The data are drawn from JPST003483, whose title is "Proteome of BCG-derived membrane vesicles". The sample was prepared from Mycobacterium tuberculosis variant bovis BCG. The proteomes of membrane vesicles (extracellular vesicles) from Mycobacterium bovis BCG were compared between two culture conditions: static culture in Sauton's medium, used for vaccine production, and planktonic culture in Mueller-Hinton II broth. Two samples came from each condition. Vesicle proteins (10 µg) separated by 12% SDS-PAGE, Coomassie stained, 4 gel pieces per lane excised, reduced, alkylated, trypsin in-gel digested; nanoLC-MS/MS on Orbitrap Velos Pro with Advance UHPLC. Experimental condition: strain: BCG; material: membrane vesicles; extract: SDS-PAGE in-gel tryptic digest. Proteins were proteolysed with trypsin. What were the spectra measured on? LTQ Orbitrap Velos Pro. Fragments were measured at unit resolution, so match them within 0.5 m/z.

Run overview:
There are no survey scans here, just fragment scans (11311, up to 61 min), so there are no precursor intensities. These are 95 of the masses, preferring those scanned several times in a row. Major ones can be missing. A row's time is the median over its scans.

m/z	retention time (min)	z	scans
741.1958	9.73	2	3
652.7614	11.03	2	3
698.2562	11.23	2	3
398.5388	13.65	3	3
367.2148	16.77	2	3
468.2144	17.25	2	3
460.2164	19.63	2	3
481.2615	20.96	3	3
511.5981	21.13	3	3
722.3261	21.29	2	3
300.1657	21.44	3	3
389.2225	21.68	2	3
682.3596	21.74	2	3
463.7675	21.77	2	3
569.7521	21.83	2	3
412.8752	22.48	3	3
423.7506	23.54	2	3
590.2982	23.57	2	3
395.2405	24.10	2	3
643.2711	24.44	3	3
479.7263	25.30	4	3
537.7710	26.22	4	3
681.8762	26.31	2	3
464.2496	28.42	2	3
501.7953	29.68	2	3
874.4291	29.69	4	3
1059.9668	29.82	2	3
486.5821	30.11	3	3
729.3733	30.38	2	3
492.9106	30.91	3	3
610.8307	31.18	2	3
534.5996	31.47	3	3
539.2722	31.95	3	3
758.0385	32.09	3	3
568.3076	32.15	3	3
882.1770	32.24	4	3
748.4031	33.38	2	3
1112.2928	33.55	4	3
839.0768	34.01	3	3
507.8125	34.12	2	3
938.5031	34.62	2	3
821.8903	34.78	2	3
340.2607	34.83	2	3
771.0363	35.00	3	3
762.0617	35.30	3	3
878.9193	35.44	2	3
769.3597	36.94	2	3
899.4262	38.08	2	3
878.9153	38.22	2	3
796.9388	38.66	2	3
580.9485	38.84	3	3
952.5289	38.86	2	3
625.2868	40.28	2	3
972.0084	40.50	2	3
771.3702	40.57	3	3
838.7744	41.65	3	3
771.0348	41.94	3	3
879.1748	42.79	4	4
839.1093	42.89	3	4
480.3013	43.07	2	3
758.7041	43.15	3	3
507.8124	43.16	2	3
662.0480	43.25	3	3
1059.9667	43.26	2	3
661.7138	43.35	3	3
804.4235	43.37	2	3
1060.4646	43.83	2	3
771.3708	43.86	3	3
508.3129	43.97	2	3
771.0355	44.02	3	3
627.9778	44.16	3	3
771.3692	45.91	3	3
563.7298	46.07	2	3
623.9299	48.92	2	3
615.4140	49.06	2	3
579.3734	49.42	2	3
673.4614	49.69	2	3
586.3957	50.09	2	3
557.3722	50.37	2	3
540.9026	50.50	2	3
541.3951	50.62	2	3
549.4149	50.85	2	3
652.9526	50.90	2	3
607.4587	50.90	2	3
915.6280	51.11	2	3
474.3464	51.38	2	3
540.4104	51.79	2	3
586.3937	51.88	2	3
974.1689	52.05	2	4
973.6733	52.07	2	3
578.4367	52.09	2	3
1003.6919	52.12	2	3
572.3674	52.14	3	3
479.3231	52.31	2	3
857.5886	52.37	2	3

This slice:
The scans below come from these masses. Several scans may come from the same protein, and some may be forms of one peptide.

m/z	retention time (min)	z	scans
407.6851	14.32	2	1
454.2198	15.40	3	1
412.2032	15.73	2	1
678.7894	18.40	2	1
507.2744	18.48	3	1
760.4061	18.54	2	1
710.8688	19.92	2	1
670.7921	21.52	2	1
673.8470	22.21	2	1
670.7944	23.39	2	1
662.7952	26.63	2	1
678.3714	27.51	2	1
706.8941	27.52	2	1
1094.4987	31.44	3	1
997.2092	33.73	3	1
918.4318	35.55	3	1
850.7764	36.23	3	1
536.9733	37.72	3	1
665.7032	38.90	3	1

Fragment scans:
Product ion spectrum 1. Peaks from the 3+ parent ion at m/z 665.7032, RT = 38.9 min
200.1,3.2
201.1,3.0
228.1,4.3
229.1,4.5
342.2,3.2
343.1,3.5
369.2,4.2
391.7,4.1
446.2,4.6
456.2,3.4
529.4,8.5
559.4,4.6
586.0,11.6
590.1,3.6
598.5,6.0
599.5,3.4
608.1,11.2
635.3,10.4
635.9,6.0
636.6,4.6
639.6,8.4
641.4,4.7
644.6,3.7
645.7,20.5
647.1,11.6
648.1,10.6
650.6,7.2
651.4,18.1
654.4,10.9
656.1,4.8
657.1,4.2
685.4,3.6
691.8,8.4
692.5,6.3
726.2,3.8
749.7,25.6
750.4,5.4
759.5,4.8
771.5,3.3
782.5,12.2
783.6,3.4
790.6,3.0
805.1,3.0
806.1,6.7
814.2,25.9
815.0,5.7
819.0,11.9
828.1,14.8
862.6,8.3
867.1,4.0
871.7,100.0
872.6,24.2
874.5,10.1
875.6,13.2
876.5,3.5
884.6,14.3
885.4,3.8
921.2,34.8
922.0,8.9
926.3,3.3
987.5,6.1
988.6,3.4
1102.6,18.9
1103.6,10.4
Call: GPVDEDLVLGVTLIADGRR
Reliability: 90%
Protein: Carboxylesterase/lipase Culp6 (cut6, O53581)
Peak labels: 529.4 y10^2 | 586.0 y11^2 | 635.3 y12^2 | 691.8 y13^2 | 749.7 y14^2 | 814.2 y15^2 | 871.7 y16^2 | 921.2 y17^2 | 647.1 y18^3 | 369.2 b4 | 598.5 b12^2 | 782.5 y7-18 | 884.6 y8-17 | 862.6 y16-18^2 | 783.6 y7-18 iso1

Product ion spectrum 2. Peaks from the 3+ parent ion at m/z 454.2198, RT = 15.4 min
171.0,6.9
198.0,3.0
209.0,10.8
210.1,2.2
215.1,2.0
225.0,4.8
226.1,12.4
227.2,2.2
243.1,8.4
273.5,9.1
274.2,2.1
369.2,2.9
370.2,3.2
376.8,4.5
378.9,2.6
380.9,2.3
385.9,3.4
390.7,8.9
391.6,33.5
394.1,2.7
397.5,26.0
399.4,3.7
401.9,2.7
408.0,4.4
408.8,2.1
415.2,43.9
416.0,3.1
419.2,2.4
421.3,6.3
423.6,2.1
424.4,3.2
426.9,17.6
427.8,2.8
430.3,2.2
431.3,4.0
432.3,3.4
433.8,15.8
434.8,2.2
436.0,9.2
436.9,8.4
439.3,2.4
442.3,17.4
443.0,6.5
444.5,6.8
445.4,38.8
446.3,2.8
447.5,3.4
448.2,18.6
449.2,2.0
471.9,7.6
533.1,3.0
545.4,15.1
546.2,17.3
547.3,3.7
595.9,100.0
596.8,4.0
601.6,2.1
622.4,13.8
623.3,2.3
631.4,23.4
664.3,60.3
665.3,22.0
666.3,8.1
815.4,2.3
Call: VATM(ox)KGPNPGC(cam)GR
Reliability: 95%
Protein: Beta-hexosaminidase LpqI (lpqI, L7N6B0)
Peak labels: 546.2 y5 | 471.9 y9^2 | 545.4 y10^2 | 595.9 y11^2 | 397.5 y11^3 | 631.4 y12^2 | 171.0 b2 | 419.2 b4 | 815.4 b8 | 622.4 y12-18^2

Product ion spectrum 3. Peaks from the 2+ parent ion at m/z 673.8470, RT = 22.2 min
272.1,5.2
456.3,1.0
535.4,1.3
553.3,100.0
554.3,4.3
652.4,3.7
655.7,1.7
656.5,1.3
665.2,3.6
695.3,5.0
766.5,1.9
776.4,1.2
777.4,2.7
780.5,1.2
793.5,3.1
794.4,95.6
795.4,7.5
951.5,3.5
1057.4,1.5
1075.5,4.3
Call: (pyro)-QQGVGNQVPPSPR
Reliability: 99%
Protein: Carboxylesterase/lipase Culp6 (cut6, O53581)
Peak labels: 272.1 y2 | 456.3 y4 | 553.3 y5 | 652.4 y6 | 780.5 y7 | 951.5 y9 | 695.3 b7 | 794.4 b8 | 1075.5 b11 | 776.4 b8-18 | 777.4 b8-17 | 795.4 b8 iso1

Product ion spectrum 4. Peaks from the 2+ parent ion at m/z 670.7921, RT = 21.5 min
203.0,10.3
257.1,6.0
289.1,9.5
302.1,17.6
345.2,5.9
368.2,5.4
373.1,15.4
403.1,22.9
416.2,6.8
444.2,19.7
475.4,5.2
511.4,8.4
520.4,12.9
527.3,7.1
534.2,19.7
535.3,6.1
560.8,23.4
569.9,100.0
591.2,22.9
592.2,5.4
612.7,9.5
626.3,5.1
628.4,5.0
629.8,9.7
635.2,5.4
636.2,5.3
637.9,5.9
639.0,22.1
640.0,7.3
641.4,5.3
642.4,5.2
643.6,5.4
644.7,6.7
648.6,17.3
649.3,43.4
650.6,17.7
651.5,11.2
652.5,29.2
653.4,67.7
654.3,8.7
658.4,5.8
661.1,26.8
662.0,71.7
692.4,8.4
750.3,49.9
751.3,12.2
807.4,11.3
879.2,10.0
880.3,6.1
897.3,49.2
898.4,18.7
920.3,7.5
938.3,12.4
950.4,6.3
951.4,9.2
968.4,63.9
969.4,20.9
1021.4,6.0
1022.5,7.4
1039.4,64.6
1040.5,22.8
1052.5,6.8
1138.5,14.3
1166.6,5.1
Call: AMVAAM(ox)TDMNNR
Reliability: 99%
Protein: Carboxylesterase/lipase Culp6 (cut6, O53581)
Peak labels: 289.1 y2 | 403.1 y3 | 534.2 y4 | 649.3 y5 | 750.3 y6 | 897.3 y7 | 968.4 y8 | 1039.4 y9 | 520.4 y9^2 | 1138.5 y10 | 569.9 y10^2 | 635.2 y11^2 | 203.0 b2 | 302.1 b3 | 373.1 b4 | 444.2 b5 | 591.2 b6 | 692.4 b7 | 807.4 b8 | 938.3 b9 | 879.2 y7-18 | 950.4 y8-18 | 1021.4 y9-18 | 1022.5 y9-17 | 560.8 y10-18^2 | 626.3 y11-18^2 | 920.3 b9-18 | 345.2 a4 | 416.2 a5 | 662.0 p-18^2 | 535.3 y4 iso1 | 592.2 b6 iso1 | 751.3 y6 iso1 | 898.4 y7 iso1 | 969.4 y8 iso1 | 1040.5 y9 iso1

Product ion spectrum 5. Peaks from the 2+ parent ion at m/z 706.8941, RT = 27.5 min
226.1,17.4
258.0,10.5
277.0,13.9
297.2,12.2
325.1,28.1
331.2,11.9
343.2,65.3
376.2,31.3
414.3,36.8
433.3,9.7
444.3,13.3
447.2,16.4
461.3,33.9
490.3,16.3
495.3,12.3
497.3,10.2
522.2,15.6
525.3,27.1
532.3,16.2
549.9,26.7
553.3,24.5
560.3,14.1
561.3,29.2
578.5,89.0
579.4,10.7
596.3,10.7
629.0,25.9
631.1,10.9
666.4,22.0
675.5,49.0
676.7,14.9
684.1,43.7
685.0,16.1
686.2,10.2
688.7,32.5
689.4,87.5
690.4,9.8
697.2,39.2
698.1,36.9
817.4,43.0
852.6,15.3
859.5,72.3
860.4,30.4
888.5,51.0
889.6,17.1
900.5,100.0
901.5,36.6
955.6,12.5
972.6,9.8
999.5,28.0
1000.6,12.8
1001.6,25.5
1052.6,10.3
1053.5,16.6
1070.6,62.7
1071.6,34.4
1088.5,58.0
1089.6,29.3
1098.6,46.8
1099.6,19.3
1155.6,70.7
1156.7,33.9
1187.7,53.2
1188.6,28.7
Call: (cam)-VTGPIAQQFAPAR
Reliability: 80%
Protein: Carboxylesterase/lipase Culp6 (cut6, O53581), if the peptide is right
Peak labels: 343.2 y3 | 414.3 y4 | 561.3 y5 | 689.4 y6 | 817.4 y7 | 888.5 y8 | 1001.6 y9 | 1098.6 y10 | 549.9 y10^2 | 1155.6 y11 | 578.5 y11^2 | 629.0 y12^2 | 258.0 b2 | 525.3 b5 | 596.3 b6 | 852.6 b8 | 999.5 b9 | 1070.6 b10 | 325.1 y3-18 | 297.2 b3-18 | 1052.6 b10-18 | 1053.5 b10-17 | 497.3 a5 | 690.4 y6 iso1 | 889.6 y8 iso1 | 1000.6 b9 iso1 | 1071.6 b10 iso1 | 1099.6 y10 iso1 | 1156.7 y11 iso1

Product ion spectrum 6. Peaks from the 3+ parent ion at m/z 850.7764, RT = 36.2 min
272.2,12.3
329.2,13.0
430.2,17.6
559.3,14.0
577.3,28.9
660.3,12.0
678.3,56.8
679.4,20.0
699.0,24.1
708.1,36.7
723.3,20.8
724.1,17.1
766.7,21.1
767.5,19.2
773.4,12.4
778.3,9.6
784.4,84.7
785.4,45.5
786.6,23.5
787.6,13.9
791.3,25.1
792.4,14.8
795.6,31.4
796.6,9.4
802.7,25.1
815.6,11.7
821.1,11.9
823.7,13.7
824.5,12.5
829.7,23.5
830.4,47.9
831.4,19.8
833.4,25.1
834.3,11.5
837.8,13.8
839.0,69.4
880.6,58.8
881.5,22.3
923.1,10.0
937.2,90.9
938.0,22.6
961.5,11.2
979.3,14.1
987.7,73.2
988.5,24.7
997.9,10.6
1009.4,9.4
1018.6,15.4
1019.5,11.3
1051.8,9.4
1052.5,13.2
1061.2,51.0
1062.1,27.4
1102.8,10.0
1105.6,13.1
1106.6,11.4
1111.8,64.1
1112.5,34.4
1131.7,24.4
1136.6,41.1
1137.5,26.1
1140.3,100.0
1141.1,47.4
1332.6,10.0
Call: GEGAEITLHEVPVLSGLGLTM(ox)TGPR
Reliability: 99%
Protein: Carboxylesterase/lipase Culp6 (cut6, O53581)
Peak labels: 272.2 y2 | 329.2 y3 | 430.2 y4 | 577.3 y5 | 678.3 y6 | 791.3 y7 | 961.5 y9 | 1018.6 y10 | 1105.6 y11 | 708.1 y14^2 | 997.9 y19^2 | 1136.6 b11 | 1332.6 b13 | 723.3 b14^2 | 795.6 b16^2 | 880.6 b18^2 | 937.2 b19^2 | 987.7 b20^2 | 1061.2 b21^2 | 1111.8 b22^2 | 1140.3 b23^2 | 559.3 y5-18 | 660.3 y6-18 | 773.4 y7-18 | 699.0 y14-18^2 | 1102.8 b22-18^2 | 679.4 y6 iso1 | 792.4 y7 iso1 | 1106.6 y11 iso1 | 1137.5 b11 iso1

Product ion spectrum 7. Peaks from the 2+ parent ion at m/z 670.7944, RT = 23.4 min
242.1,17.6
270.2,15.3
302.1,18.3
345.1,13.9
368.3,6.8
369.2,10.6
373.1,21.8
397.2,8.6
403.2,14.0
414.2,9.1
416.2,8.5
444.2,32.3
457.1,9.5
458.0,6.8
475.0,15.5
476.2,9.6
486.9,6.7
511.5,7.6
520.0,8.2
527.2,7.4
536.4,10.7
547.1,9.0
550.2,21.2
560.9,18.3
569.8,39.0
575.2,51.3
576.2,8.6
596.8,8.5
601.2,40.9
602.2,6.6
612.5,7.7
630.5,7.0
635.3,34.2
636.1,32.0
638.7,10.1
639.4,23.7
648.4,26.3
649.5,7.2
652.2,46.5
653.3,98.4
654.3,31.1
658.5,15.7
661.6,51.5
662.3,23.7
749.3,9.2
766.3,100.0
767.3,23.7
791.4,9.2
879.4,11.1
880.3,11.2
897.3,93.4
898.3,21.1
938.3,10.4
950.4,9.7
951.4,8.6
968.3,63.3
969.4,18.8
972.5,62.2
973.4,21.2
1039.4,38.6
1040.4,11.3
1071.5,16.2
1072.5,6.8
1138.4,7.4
The same precursor as scan 4, but 2 min later. A modification may sit on another residue here, which would move the fragments between the two sites. Shared peaks include that scan's b5, b9, y3, y7, y8, y9, y10^2 and y11^2.
Call: AMVAAMTDM(ox)NNR
Reliability: 99%
Protein: Carboxylesterase/lipase Culp6 (cut6, O53581)
Peak labels: 403.2 y3 | 550.2 y4 | 766.3 y6 | 897.3 y7 | 968.3 y8 | 1039.4 y9 | 569.8 y10^2 | 635.3 y11^2 | 302.1 b3 | 373.1 b4 | 444.2 b5 | 575.2 b6 | 791.4 b8 | 938.3 b9 | 879.4 y7-18 | 880.3 y7-17 | 950.4 y8-18 | 345.1 a4 | 416.2 a5 | 661.6 p-18^2 | 576.2 b6 iso1 | 767.3 y6 iso1 | 898.3 y7 iso1 | 969.4 y8 iso1 | 1040.4 y9 iso1

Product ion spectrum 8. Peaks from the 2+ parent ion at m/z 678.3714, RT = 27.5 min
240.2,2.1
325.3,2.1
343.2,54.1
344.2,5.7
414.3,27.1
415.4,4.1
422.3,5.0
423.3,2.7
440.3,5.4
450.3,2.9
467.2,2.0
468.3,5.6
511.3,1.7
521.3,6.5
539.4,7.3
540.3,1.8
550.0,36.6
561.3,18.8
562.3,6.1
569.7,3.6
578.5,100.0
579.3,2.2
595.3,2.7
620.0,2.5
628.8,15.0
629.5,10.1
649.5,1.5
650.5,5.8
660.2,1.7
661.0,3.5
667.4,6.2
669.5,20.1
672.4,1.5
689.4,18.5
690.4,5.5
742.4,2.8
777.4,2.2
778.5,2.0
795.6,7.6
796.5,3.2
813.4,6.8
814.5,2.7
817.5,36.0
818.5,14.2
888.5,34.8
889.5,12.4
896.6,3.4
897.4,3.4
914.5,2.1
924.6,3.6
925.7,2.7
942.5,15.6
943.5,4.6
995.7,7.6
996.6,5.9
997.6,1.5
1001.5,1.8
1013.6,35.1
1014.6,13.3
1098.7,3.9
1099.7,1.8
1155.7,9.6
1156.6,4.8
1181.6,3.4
Call: VTGPIAQQFAPAR
Reliability: 99%
Protein: Carboxylesterase/lipase Culp6 (cut6, O53581)
Peak labels: 343.2 y3 | 414.3 y4 | 561.3 y5 | 689.4 y6 | 817.5 y7 | 888.5 y8 | 1098.7 y10 | 550.0 y10^2 | 1155.7 y11 | 578.5 y11^2 | 628.8 y12^2 | 468.3 b5 | 539.4 b6 | 667.4 b7 | 795.6 b8 | 942.5 b9 | 1013.6 b10 | 1181.6 b12 | 672.4 y6-17 | 240.2 b3-18 | 450.3 b5-18 | 521.3 b6-18 | 649.5 b7-18 | 650.5 b7-17 | 777.4 b8-18 | 924.6 b9-18 | 995.7 b10-18 | 440.3 a5 | 669.5 p-18^2 | 415.4 y4 iso1 | 540.3 b6 iso1 | 562.3 y5 iso1 | 690.4 y6 iso1 | 796.5 b8 iso1 | 818.5 y7 iso1 | 889.5 y8 iso1 | 925.7 b9-18 iso1 | 943.5 b9 iso1 | 1014.6 b10 iso1 | 1099.7 y10 iso1 | 1156.6 y11 iso1

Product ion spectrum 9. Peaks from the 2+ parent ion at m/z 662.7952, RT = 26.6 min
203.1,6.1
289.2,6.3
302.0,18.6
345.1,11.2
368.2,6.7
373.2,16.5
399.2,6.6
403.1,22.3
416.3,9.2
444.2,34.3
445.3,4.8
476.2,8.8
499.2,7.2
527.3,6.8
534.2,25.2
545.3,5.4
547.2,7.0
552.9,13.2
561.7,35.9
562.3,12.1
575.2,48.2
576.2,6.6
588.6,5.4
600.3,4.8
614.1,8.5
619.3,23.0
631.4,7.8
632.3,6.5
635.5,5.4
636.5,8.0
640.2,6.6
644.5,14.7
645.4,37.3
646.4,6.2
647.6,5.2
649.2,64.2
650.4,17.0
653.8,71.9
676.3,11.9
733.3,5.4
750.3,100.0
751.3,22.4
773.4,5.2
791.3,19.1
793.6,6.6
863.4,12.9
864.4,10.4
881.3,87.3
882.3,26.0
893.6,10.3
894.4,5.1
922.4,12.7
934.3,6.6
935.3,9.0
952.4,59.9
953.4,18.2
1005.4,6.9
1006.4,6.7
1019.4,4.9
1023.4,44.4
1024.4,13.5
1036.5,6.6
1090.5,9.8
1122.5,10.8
Against scan 4, the neutral mass is about 15.99 Da lighter. Recurring here: scan 4's b3, b4, b5, y2, y3, y4, y5 and y6. Moved by the same mass: that scan's b6 to 575.2, b7 to 676.3, b8 to 791.3, b9 to 922.4, y7 to 881.3.
Call: AMVAAMTDMNNR
Reliability: 99%
Protein: Carboxylesterase/lipase Culp6 (cut6, O53581)
Peak labels: 289.2 y2 | 403.1 y3 | 534.2 y4 | 649.2 y5 | 750.3 y6 | 881.3 y7 | 952.4 y8 | 1023.4 y9 | 1122.5 y10 | 561.7 y10^2 | 203.1 b2 | 302.0 b3 | 373.2 b4 | 444.2 b5 | 575.2 b6 | 676.3 b7 | 791.3 b8 | 922.4 b9 | 1036.5 b10 | 733.3 y6-17 | 863.4 y7-18 | 934.3 y8-18 | 935.3 y8-17 | 1005.4 y9-18 | 552.9 y10-18^2 | 773.4 b8-18 | 1019.4 b10-17 | 345.1 a4 | 416.3 a5 | 547.2 a6 | 653.8 p-18^2 | 445.3 b5 iso1 | 576.2 b6 iso1 | 650.4 y5 iso1 | 751.3 y6 iso1 | 882.3 y7 iso1 | 953.4 y8 iso1 | 1024.4 y9 iso1

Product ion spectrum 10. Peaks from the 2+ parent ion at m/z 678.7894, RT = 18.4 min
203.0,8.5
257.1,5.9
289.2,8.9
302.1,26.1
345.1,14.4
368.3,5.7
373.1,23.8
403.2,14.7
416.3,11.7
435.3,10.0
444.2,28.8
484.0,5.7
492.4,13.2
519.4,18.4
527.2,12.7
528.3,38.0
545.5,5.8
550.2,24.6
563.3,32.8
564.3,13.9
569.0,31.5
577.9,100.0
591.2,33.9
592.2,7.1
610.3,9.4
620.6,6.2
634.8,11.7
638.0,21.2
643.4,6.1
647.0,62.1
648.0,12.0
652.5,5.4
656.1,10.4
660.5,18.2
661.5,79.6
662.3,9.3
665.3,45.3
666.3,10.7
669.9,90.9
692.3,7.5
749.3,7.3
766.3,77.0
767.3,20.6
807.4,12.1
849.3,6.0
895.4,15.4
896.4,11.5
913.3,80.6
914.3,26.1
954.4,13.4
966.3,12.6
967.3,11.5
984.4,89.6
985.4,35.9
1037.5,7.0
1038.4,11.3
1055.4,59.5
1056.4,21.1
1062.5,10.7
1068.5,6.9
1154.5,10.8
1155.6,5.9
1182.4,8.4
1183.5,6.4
Compared with scan 7, this peptide measures about 15.99 Da heavier. The peaks in common include that scan's b3, b4, b5, y3, y4 and y6. Moved by the same mass: scan 7's b6 to 591.2, b8 to 807.4, b9 to 954.4, y7 to 913.3, y8 to 984.4.
Call: AMVAAM(ox)TDM(ox)NNR
Reliability: 99%
Protein: Carboxylesterase/lipase Culp6 (cut6, O53581)
Peak labels: 289.2 y2 | 403.2 y3 | 550.2 y4 | 665.3 y5 | 766.3 y6 | 913.3 y7 | 984.4 y8 | 1055.4 y9 | 528.3 y9^2 | 1154.5 y10 | 577.9 y10^2 | 643.4 y11^2 | 203.0 b2 | 302.1 b3 | 373.1 b4 | 444.2 b5 | 591.2 b6 | 692.3 b7 | 807.4 b8 | 954.4 b9 | 1068.5 b10 | 1182.4 b11 | 749.3 y6-17 | 966.3 y8-18 | 1037.5 y9-18 | 1038.4 y9-17 | 519.4 y9-18^2 | 345.1 a4 | 416.3 a5 | 669.9 p-18^2 | 592.2 b6 iso1 | 666.3 y5 iso1 | 767.3 y6 iso1 | 914.3 y7 iso1 | 985.4 y8 iso1 | 1056.4 y9 iso1 | 1155.6 y10 iso1 | 1183.5 b11 iso1

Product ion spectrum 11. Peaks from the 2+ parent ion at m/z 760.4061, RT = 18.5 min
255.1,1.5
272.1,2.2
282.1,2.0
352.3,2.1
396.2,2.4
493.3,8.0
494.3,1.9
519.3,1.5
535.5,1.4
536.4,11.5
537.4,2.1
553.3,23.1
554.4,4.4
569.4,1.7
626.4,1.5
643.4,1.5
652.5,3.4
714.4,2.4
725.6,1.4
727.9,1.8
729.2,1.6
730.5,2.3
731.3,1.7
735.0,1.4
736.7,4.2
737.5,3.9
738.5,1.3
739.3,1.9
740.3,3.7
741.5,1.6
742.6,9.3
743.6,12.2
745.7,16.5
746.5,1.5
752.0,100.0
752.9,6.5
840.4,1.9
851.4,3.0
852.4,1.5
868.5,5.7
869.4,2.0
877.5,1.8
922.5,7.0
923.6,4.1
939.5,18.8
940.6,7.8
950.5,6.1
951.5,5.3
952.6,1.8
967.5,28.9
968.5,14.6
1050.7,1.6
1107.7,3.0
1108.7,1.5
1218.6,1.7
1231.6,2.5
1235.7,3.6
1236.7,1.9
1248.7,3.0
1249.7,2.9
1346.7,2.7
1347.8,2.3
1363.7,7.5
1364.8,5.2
Compared with scan 3, the neutral mass is about 173.12 Da heavier. Shared peaks include that scan's y2, y5 and y6. Shifted by that mass: scan 3's b7 to 868.5 (b8 here), b8 to 967.5 (b9 here), b11 to 1248.7 (b12 here).
Call: RQQGVGNQVPPSPR
Reliability: 99%
Protein: Carboxylesterase/lipase Culp6 (cut6, O53581)
Peak labels: 272.1 y2 | 553.3 y5 | 652.5 y6 | 1107.7 y11 | 1235.7 y12 | 1363.7 y13 | 740.3 b7 | 868.5 b8 | 967.5 b9 | 1248.7 b12 | 536.4 y5-17 | 1346.7 y13-17 | 396.2 b3-17 | 851.4 b8-17 | 950.5 b9-17 | 1231.6 b12-17 | 939.5 a9 | 537.4 y5-17 iso1 | 852.4 b8-17 iso1 | 869.4 b8 iso1 | 968.5 b9 iso1 | 1108.7 y11 iso1 | 1236.7 y12 iso1 | 1249.7 b12 iso1 | 1347.8 y13-17 iso1 | 1364.8 y13 iso1

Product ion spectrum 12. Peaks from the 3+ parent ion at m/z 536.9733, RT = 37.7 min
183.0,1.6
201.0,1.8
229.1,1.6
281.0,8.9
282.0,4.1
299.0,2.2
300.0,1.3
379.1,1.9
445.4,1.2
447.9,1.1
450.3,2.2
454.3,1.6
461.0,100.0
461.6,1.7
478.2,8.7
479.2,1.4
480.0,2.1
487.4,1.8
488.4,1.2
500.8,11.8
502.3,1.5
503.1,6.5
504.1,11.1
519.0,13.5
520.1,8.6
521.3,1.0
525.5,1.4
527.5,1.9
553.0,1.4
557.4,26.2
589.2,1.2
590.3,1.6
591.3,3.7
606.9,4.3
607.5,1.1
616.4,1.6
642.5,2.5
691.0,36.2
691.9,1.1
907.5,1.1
Call: EVPAVLDRLEQALR
Reliability: 99%
Protein: Beta-hexosaminidase LpqI (lpqI, L7N6B0)
Peak labels: 500.8 y8^2 | 557.4 y9^2 | 606.9 y10^2 | 642.5 y11^2 | 691.0 y12^2 | 461.0 y12^3 | 478.2 b5-18 | 591.3 b6-18 | 479.2 b5-18 iso1

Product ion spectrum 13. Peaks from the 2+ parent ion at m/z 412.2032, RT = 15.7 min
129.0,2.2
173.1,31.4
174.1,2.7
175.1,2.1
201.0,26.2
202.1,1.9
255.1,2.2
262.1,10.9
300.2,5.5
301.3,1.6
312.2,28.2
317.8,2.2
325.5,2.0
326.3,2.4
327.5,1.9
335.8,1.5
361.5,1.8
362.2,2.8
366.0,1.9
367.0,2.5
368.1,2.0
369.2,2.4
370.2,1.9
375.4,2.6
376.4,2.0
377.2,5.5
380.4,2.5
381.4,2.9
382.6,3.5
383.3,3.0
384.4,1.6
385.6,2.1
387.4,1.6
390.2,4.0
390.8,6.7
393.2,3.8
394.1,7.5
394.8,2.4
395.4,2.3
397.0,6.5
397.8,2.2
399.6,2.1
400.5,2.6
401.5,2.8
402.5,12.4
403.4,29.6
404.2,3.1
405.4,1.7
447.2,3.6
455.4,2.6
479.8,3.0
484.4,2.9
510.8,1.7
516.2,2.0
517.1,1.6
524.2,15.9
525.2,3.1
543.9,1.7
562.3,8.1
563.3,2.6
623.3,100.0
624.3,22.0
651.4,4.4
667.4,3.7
Call: TVVM(ox)DSR
Reliability: 99%
Protein: L,D-transpeptidase 1 (ldtA, O53638)
Peak labels: 175.1 y1 | 262.1 y2 | 377.2 y3 | 524.2 y4 | 623.3 y5 | 312.2 y5^2 | 201.0 b2 | 300.2 b3 | 447.2 b4 | 562.3 b5 | 173.1 a2 | 403.4 p-18^2 | 525.2 y4 iso1 | 563.3 b5 iso1 | 624.3 y5 iso1

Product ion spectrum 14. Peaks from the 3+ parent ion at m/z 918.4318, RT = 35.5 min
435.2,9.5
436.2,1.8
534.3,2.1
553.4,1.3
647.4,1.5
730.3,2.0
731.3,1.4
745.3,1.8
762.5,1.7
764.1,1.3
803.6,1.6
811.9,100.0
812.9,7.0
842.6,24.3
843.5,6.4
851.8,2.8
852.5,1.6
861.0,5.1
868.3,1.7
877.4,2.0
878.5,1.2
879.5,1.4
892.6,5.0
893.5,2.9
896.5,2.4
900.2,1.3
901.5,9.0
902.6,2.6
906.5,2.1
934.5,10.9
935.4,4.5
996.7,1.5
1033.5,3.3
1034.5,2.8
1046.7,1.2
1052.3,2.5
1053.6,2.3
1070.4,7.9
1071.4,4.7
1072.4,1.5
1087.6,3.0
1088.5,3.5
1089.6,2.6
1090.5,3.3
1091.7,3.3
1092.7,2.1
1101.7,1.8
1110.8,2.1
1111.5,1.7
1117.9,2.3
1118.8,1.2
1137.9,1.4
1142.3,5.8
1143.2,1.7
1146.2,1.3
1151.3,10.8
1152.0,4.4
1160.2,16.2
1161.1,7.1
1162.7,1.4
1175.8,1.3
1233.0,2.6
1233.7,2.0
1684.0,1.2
Call: GSGDSHNGGVTTPPLDDLVGDDLVPYR
Reliability: 90%
Protein: Beta-hexosaminidase LpqI (lpqI, L7N6B0)
Peak labels: 435.2 y3 | 534.3 y4 | 877.4 y7 | 934.5 y8 | 1033.5 y9 | 842.6 y15^2 | 1070.4 b12 | 861.0 b18^2 | 1110.8 b23^2 | 1160.2 b24^2 | 1052.3 b12-18 | 901.5 b19-18^2 | 1151.3 b24-18^2 | 436.2 y3 iso1 | 878.5 y7 iso1 | 935.4 y8 iso1 | 1071.4 b12 iso1

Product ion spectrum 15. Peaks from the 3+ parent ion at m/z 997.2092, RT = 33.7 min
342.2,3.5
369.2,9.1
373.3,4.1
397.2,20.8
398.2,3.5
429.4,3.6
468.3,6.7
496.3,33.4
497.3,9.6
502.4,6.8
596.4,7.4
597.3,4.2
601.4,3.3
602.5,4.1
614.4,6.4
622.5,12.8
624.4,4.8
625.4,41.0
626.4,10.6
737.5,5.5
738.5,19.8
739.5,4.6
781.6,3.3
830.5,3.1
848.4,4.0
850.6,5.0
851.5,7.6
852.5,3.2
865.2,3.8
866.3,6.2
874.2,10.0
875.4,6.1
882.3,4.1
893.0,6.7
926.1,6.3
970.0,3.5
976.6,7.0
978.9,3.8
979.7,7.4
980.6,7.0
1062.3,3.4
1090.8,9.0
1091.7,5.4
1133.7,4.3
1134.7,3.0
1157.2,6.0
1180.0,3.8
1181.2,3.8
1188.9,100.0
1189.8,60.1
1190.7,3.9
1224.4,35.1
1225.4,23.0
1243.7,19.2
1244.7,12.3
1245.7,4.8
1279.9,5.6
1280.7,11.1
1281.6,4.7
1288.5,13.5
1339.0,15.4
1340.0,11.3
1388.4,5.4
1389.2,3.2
Call: TLVTQAPVGVM(ox)VGHLQVPGLTGSEPASLSK
Reliability: 90%
Protein: Beta-hexosaminidase LpqI (lpqI, L7N6B0)
Peak labels: 602.5 y6 | 976.6 y10 | 1243.7 y13 | 622.5 y13^2 | 1062.3 y21^2 | 1090.8 y22^2 | 1188.9 y24^2 | 1224.4 y25^2 | 1288.5 y26^2 | 1339.0 y27^2 | 1388.4 y28^2 | 614.4 b6 | 874.2 b17^2 | 397.2 b4-18 | 596.4 b6-18 | 398.2 b4-18 iso1 | 1244.7 y13 iso1

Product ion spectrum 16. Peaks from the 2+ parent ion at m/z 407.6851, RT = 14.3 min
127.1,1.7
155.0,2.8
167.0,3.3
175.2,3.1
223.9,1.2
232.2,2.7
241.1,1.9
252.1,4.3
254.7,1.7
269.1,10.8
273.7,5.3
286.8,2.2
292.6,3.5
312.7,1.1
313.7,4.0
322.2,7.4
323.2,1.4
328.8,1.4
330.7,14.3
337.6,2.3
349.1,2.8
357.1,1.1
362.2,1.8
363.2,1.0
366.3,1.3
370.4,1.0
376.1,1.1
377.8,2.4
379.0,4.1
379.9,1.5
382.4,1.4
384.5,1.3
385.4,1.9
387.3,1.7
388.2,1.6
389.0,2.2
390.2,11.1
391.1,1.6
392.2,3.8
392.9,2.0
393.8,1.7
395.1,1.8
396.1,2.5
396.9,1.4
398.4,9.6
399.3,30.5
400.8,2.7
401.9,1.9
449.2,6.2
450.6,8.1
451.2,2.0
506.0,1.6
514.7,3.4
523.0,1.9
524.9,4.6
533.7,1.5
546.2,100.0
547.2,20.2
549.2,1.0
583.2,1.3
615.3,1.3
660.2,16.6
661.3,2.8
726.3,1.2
Call: GPNPGC(cam)GR
Reliability: 99%
Protein: Beta-hexosaminidase LpqI (lpqI, L7N6B0)
Peak labels: 175.2 y1 | 232.2 y2 | 392.2 y3 | 449.2 y4 | 546.2 y5 | 273.7 y5^2 | 660.2 y6 | 330.7 y6^2 | 155.0 b2 | 269.1 b3 | 252.1 b3-17 | 349.1 b4-17 | 398.4 p-18^2 | 547.2 y5 iso1 | 661.3 y6 iso1

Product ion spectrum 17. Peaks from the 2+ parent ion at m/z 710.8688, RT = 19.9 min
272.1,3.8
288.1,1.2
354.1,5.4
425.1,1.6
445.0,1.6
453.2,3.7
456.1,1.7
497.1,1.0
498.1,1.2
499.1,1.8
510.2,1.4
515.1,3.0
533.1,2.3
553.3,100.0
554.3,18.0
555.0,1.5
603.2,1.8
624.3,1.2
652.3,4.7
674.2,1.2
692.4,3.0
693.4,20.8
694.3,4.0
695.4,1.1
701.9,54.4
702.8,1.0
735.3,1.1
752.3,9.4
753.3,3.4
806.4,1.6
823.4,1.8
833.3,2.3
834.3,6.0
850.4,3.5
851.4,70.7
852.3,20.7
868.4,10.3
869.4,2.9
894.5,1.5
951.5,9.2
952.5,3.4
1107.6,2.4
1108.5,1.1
Compared with scan 3, the neutral mass is about 74.04 Da heavier. The peaks in common include that scan's y2, y5, y6 and y9. Moved by the same mass: scan 3's b8 to 868.4.
Call: (cam)-QQGVGNQVPPSPR
Reliability: 60%
Protein: Carboxylesterase/lipase Culp6 (cut6, O53581), if the peptide is right
Peak labels: 272.1 y2 | 553.3 y5 | 652.3 y6 | 951.5 y9 | 1107.6 y11 | 868.4 b8 | 354.1 b3-17 | 453.2 b4-17 | 510.2 b5-17 | 752.3 b7-17 | 850.4 b8-18 | 851.4 b8-17 | 701.9 p-18^2 | 753.3 b7-17 iso1 | 852.3 b8-17 iso1 | 869.4 b8 iso1 | 952.5 y9 iso1 | 1108.5 y11 iso1

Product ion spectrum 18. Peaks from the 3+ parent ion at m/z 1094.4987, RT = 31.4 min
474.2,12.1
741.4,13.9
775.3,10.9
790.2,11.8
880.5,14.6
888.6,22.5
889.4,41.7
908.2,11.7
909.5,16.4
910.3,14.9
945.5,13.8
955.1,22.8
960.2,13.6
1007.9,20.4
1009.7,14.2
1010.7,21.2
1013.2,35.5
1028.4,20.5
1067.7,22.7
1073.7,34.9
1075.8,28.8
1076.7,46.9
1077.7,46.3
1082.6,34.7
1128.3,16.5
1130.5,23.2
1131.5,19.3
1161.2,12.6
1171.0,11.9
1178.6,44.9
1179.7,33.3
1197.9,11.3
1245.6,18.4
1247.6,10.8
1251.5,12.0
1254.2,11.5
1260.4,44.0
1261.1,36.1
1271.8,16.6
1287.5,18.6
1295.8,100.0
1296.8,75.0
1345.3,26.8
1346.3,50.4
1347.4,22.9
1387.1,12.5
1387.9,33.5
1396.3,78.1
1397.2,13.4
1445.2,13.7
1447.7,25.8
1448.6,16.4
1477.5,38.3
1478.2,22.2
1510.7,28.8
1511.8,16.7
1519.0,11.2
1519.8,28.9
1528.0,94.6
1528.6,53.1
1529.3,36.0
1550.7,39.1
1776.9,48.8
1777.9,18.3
Call: VQTYTVAYTAQFHNPLTTDNQM(ox)SYNDSR
Reliability: 99%
Protein: Carboxylesterase/lipase Culp6 (cut6, O53581)
Peak labels: 741.4 y6 | 1130.5 y9 | 1245.6 y10 | 1346.3 y11 | 1447.7 y12 | 955.1 y16^2 | 1028.4 y17^2 | 1128.3 y19^2 | 1178.6 y20^2 | 1260.4 y21^2 | 1295.8 y22^2 | 1345.3 y23^2 | 1477.5 y25^2 | 1528.0 y26^2 | 1076.7 b19^2 | 1197.9 b21^2 | 1396.3 b24^2 | 1067.7 b19-18^2 | 474.2 y4-17 or b4-18 | 1510.7 b13 or b26^2 | 1131.5 y9 iso1 | 1347.4 y11 iso1 | 1448.6 y12 iso1

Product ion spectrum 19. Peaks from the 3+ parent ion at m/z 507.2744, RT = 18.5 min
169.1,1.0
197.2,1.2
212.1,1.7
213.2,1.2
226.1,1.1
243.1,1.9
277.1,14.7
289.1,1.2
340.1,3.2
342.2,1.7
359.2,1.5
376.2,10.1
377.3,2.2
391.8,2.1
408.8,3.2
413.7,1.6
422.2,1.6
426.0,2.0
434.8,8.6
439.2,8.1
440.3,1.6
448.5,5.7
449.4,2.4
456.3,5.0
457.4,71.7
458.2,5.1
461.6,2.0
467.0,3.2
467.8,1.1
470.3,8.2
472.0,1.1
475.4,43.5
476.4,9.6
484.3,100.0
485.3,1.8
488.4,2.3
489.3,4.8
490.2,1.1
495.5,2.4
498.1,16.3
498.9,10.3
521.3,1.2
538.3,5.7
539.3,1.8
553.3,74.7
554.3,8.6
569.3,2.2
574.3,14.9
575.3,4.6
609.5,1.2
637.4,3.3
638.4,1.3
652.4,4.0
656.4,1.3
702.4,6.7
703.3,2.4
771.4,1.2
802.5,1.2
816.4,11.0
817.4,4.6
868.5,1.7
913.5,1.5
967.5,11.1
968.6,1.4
Same neutral mass as scan 11, in a different charge state and at about the same time. Recurring here: that scan's b8, b9, y5 and y6.
Call: RQQGVGNQVPPSPR
Reliability: 99%
Protein: Carboxylesterase/lipase Culp6 (cut6, O53581)
Peak labels: 456.3 y4 | 553.3 y5 | 277.1 y5^2 | 652.4 y6 | 470.3 b4 | 569.3 b5 | 868.5 b8 | 434.8 b8^2 | 967.5 b9 | 484.3 b9^2 | 475.4 b9-18^2 | 968.6 b9 iso1

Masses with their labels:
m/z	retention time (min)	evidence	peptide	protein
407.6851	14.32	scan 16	GPNPGC(cam)GR	lpqI
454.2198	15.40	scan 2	VATM(ox)KGPNPGC(cam)GR	lpqI
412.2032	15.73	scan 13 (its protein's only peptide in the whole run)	TVVM(ox)DSR	ldtA (rests on one peptide)
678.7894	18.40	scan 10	AMVAAM(ox)TDM(ox)NNR	cut6
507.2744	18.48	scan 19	RQQGVGNQVPPSPR	cut6
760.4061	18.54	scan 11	RQQGVGNQVPPSPR	cut6
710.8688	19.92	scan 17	(cam)-QQGVGNQVPPSPR (uncertain)	cut6, if the peptide is right
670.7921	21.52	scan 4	AMVAAM(ox)TDMNNR	cut6
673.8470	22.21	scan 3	(pyro)-QQGVGNQVPPSPR	cut6
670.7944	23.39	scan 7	AMVAAMTDM(ox)NNR	cut6
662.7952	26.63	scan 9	AMVAAMTDMNNR	cut6
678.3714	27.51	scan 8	VTGPIAQQFAPAR	cut6
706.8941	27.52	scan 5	(cam)-VTGPIAQQFAPAR (uncertain)	cut6, if the peptide is right
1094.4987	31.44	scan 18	VQTYTVAYTAQFHNPLTTDNQM(ox)SYNDSR	cut6
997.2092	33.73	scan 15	TLVTQAPVGVM(ox)VGHLQVPGLTGSEPASLSK	lpqI
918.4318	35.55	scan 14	GSGDSHNGGVTTPPLDDLVGDDLVPYR	lpqI
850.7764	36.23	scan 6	GEGAEITLHEVPVLSGLGLTM(ox)TGPR	cut6
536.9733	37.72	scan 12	EVPAVLDRLEQALR	lpqI
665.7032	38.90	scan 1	GPVDEDLVLGVTLIADGRR	cut6

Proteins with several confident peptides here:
- Scans 1, 3, 4, 6, 7, 8, 9, 10, 11, 18 and 19: 7 peptides of Carboxylesterase/lipase Culp6 (cut6, O53581). These scans cover residues 106-146, 152-163 and 193-249 of its 336 residues. Scans 5 and 17 may belong here too.
- Scans 2, 12, 14, 15 and 16: 5 peptides of Beta-hexosaminidase LpqI (lpqI, L7N6B0). These scans cover residues 231-287, 347-360 and 376-388 of its 388 residues.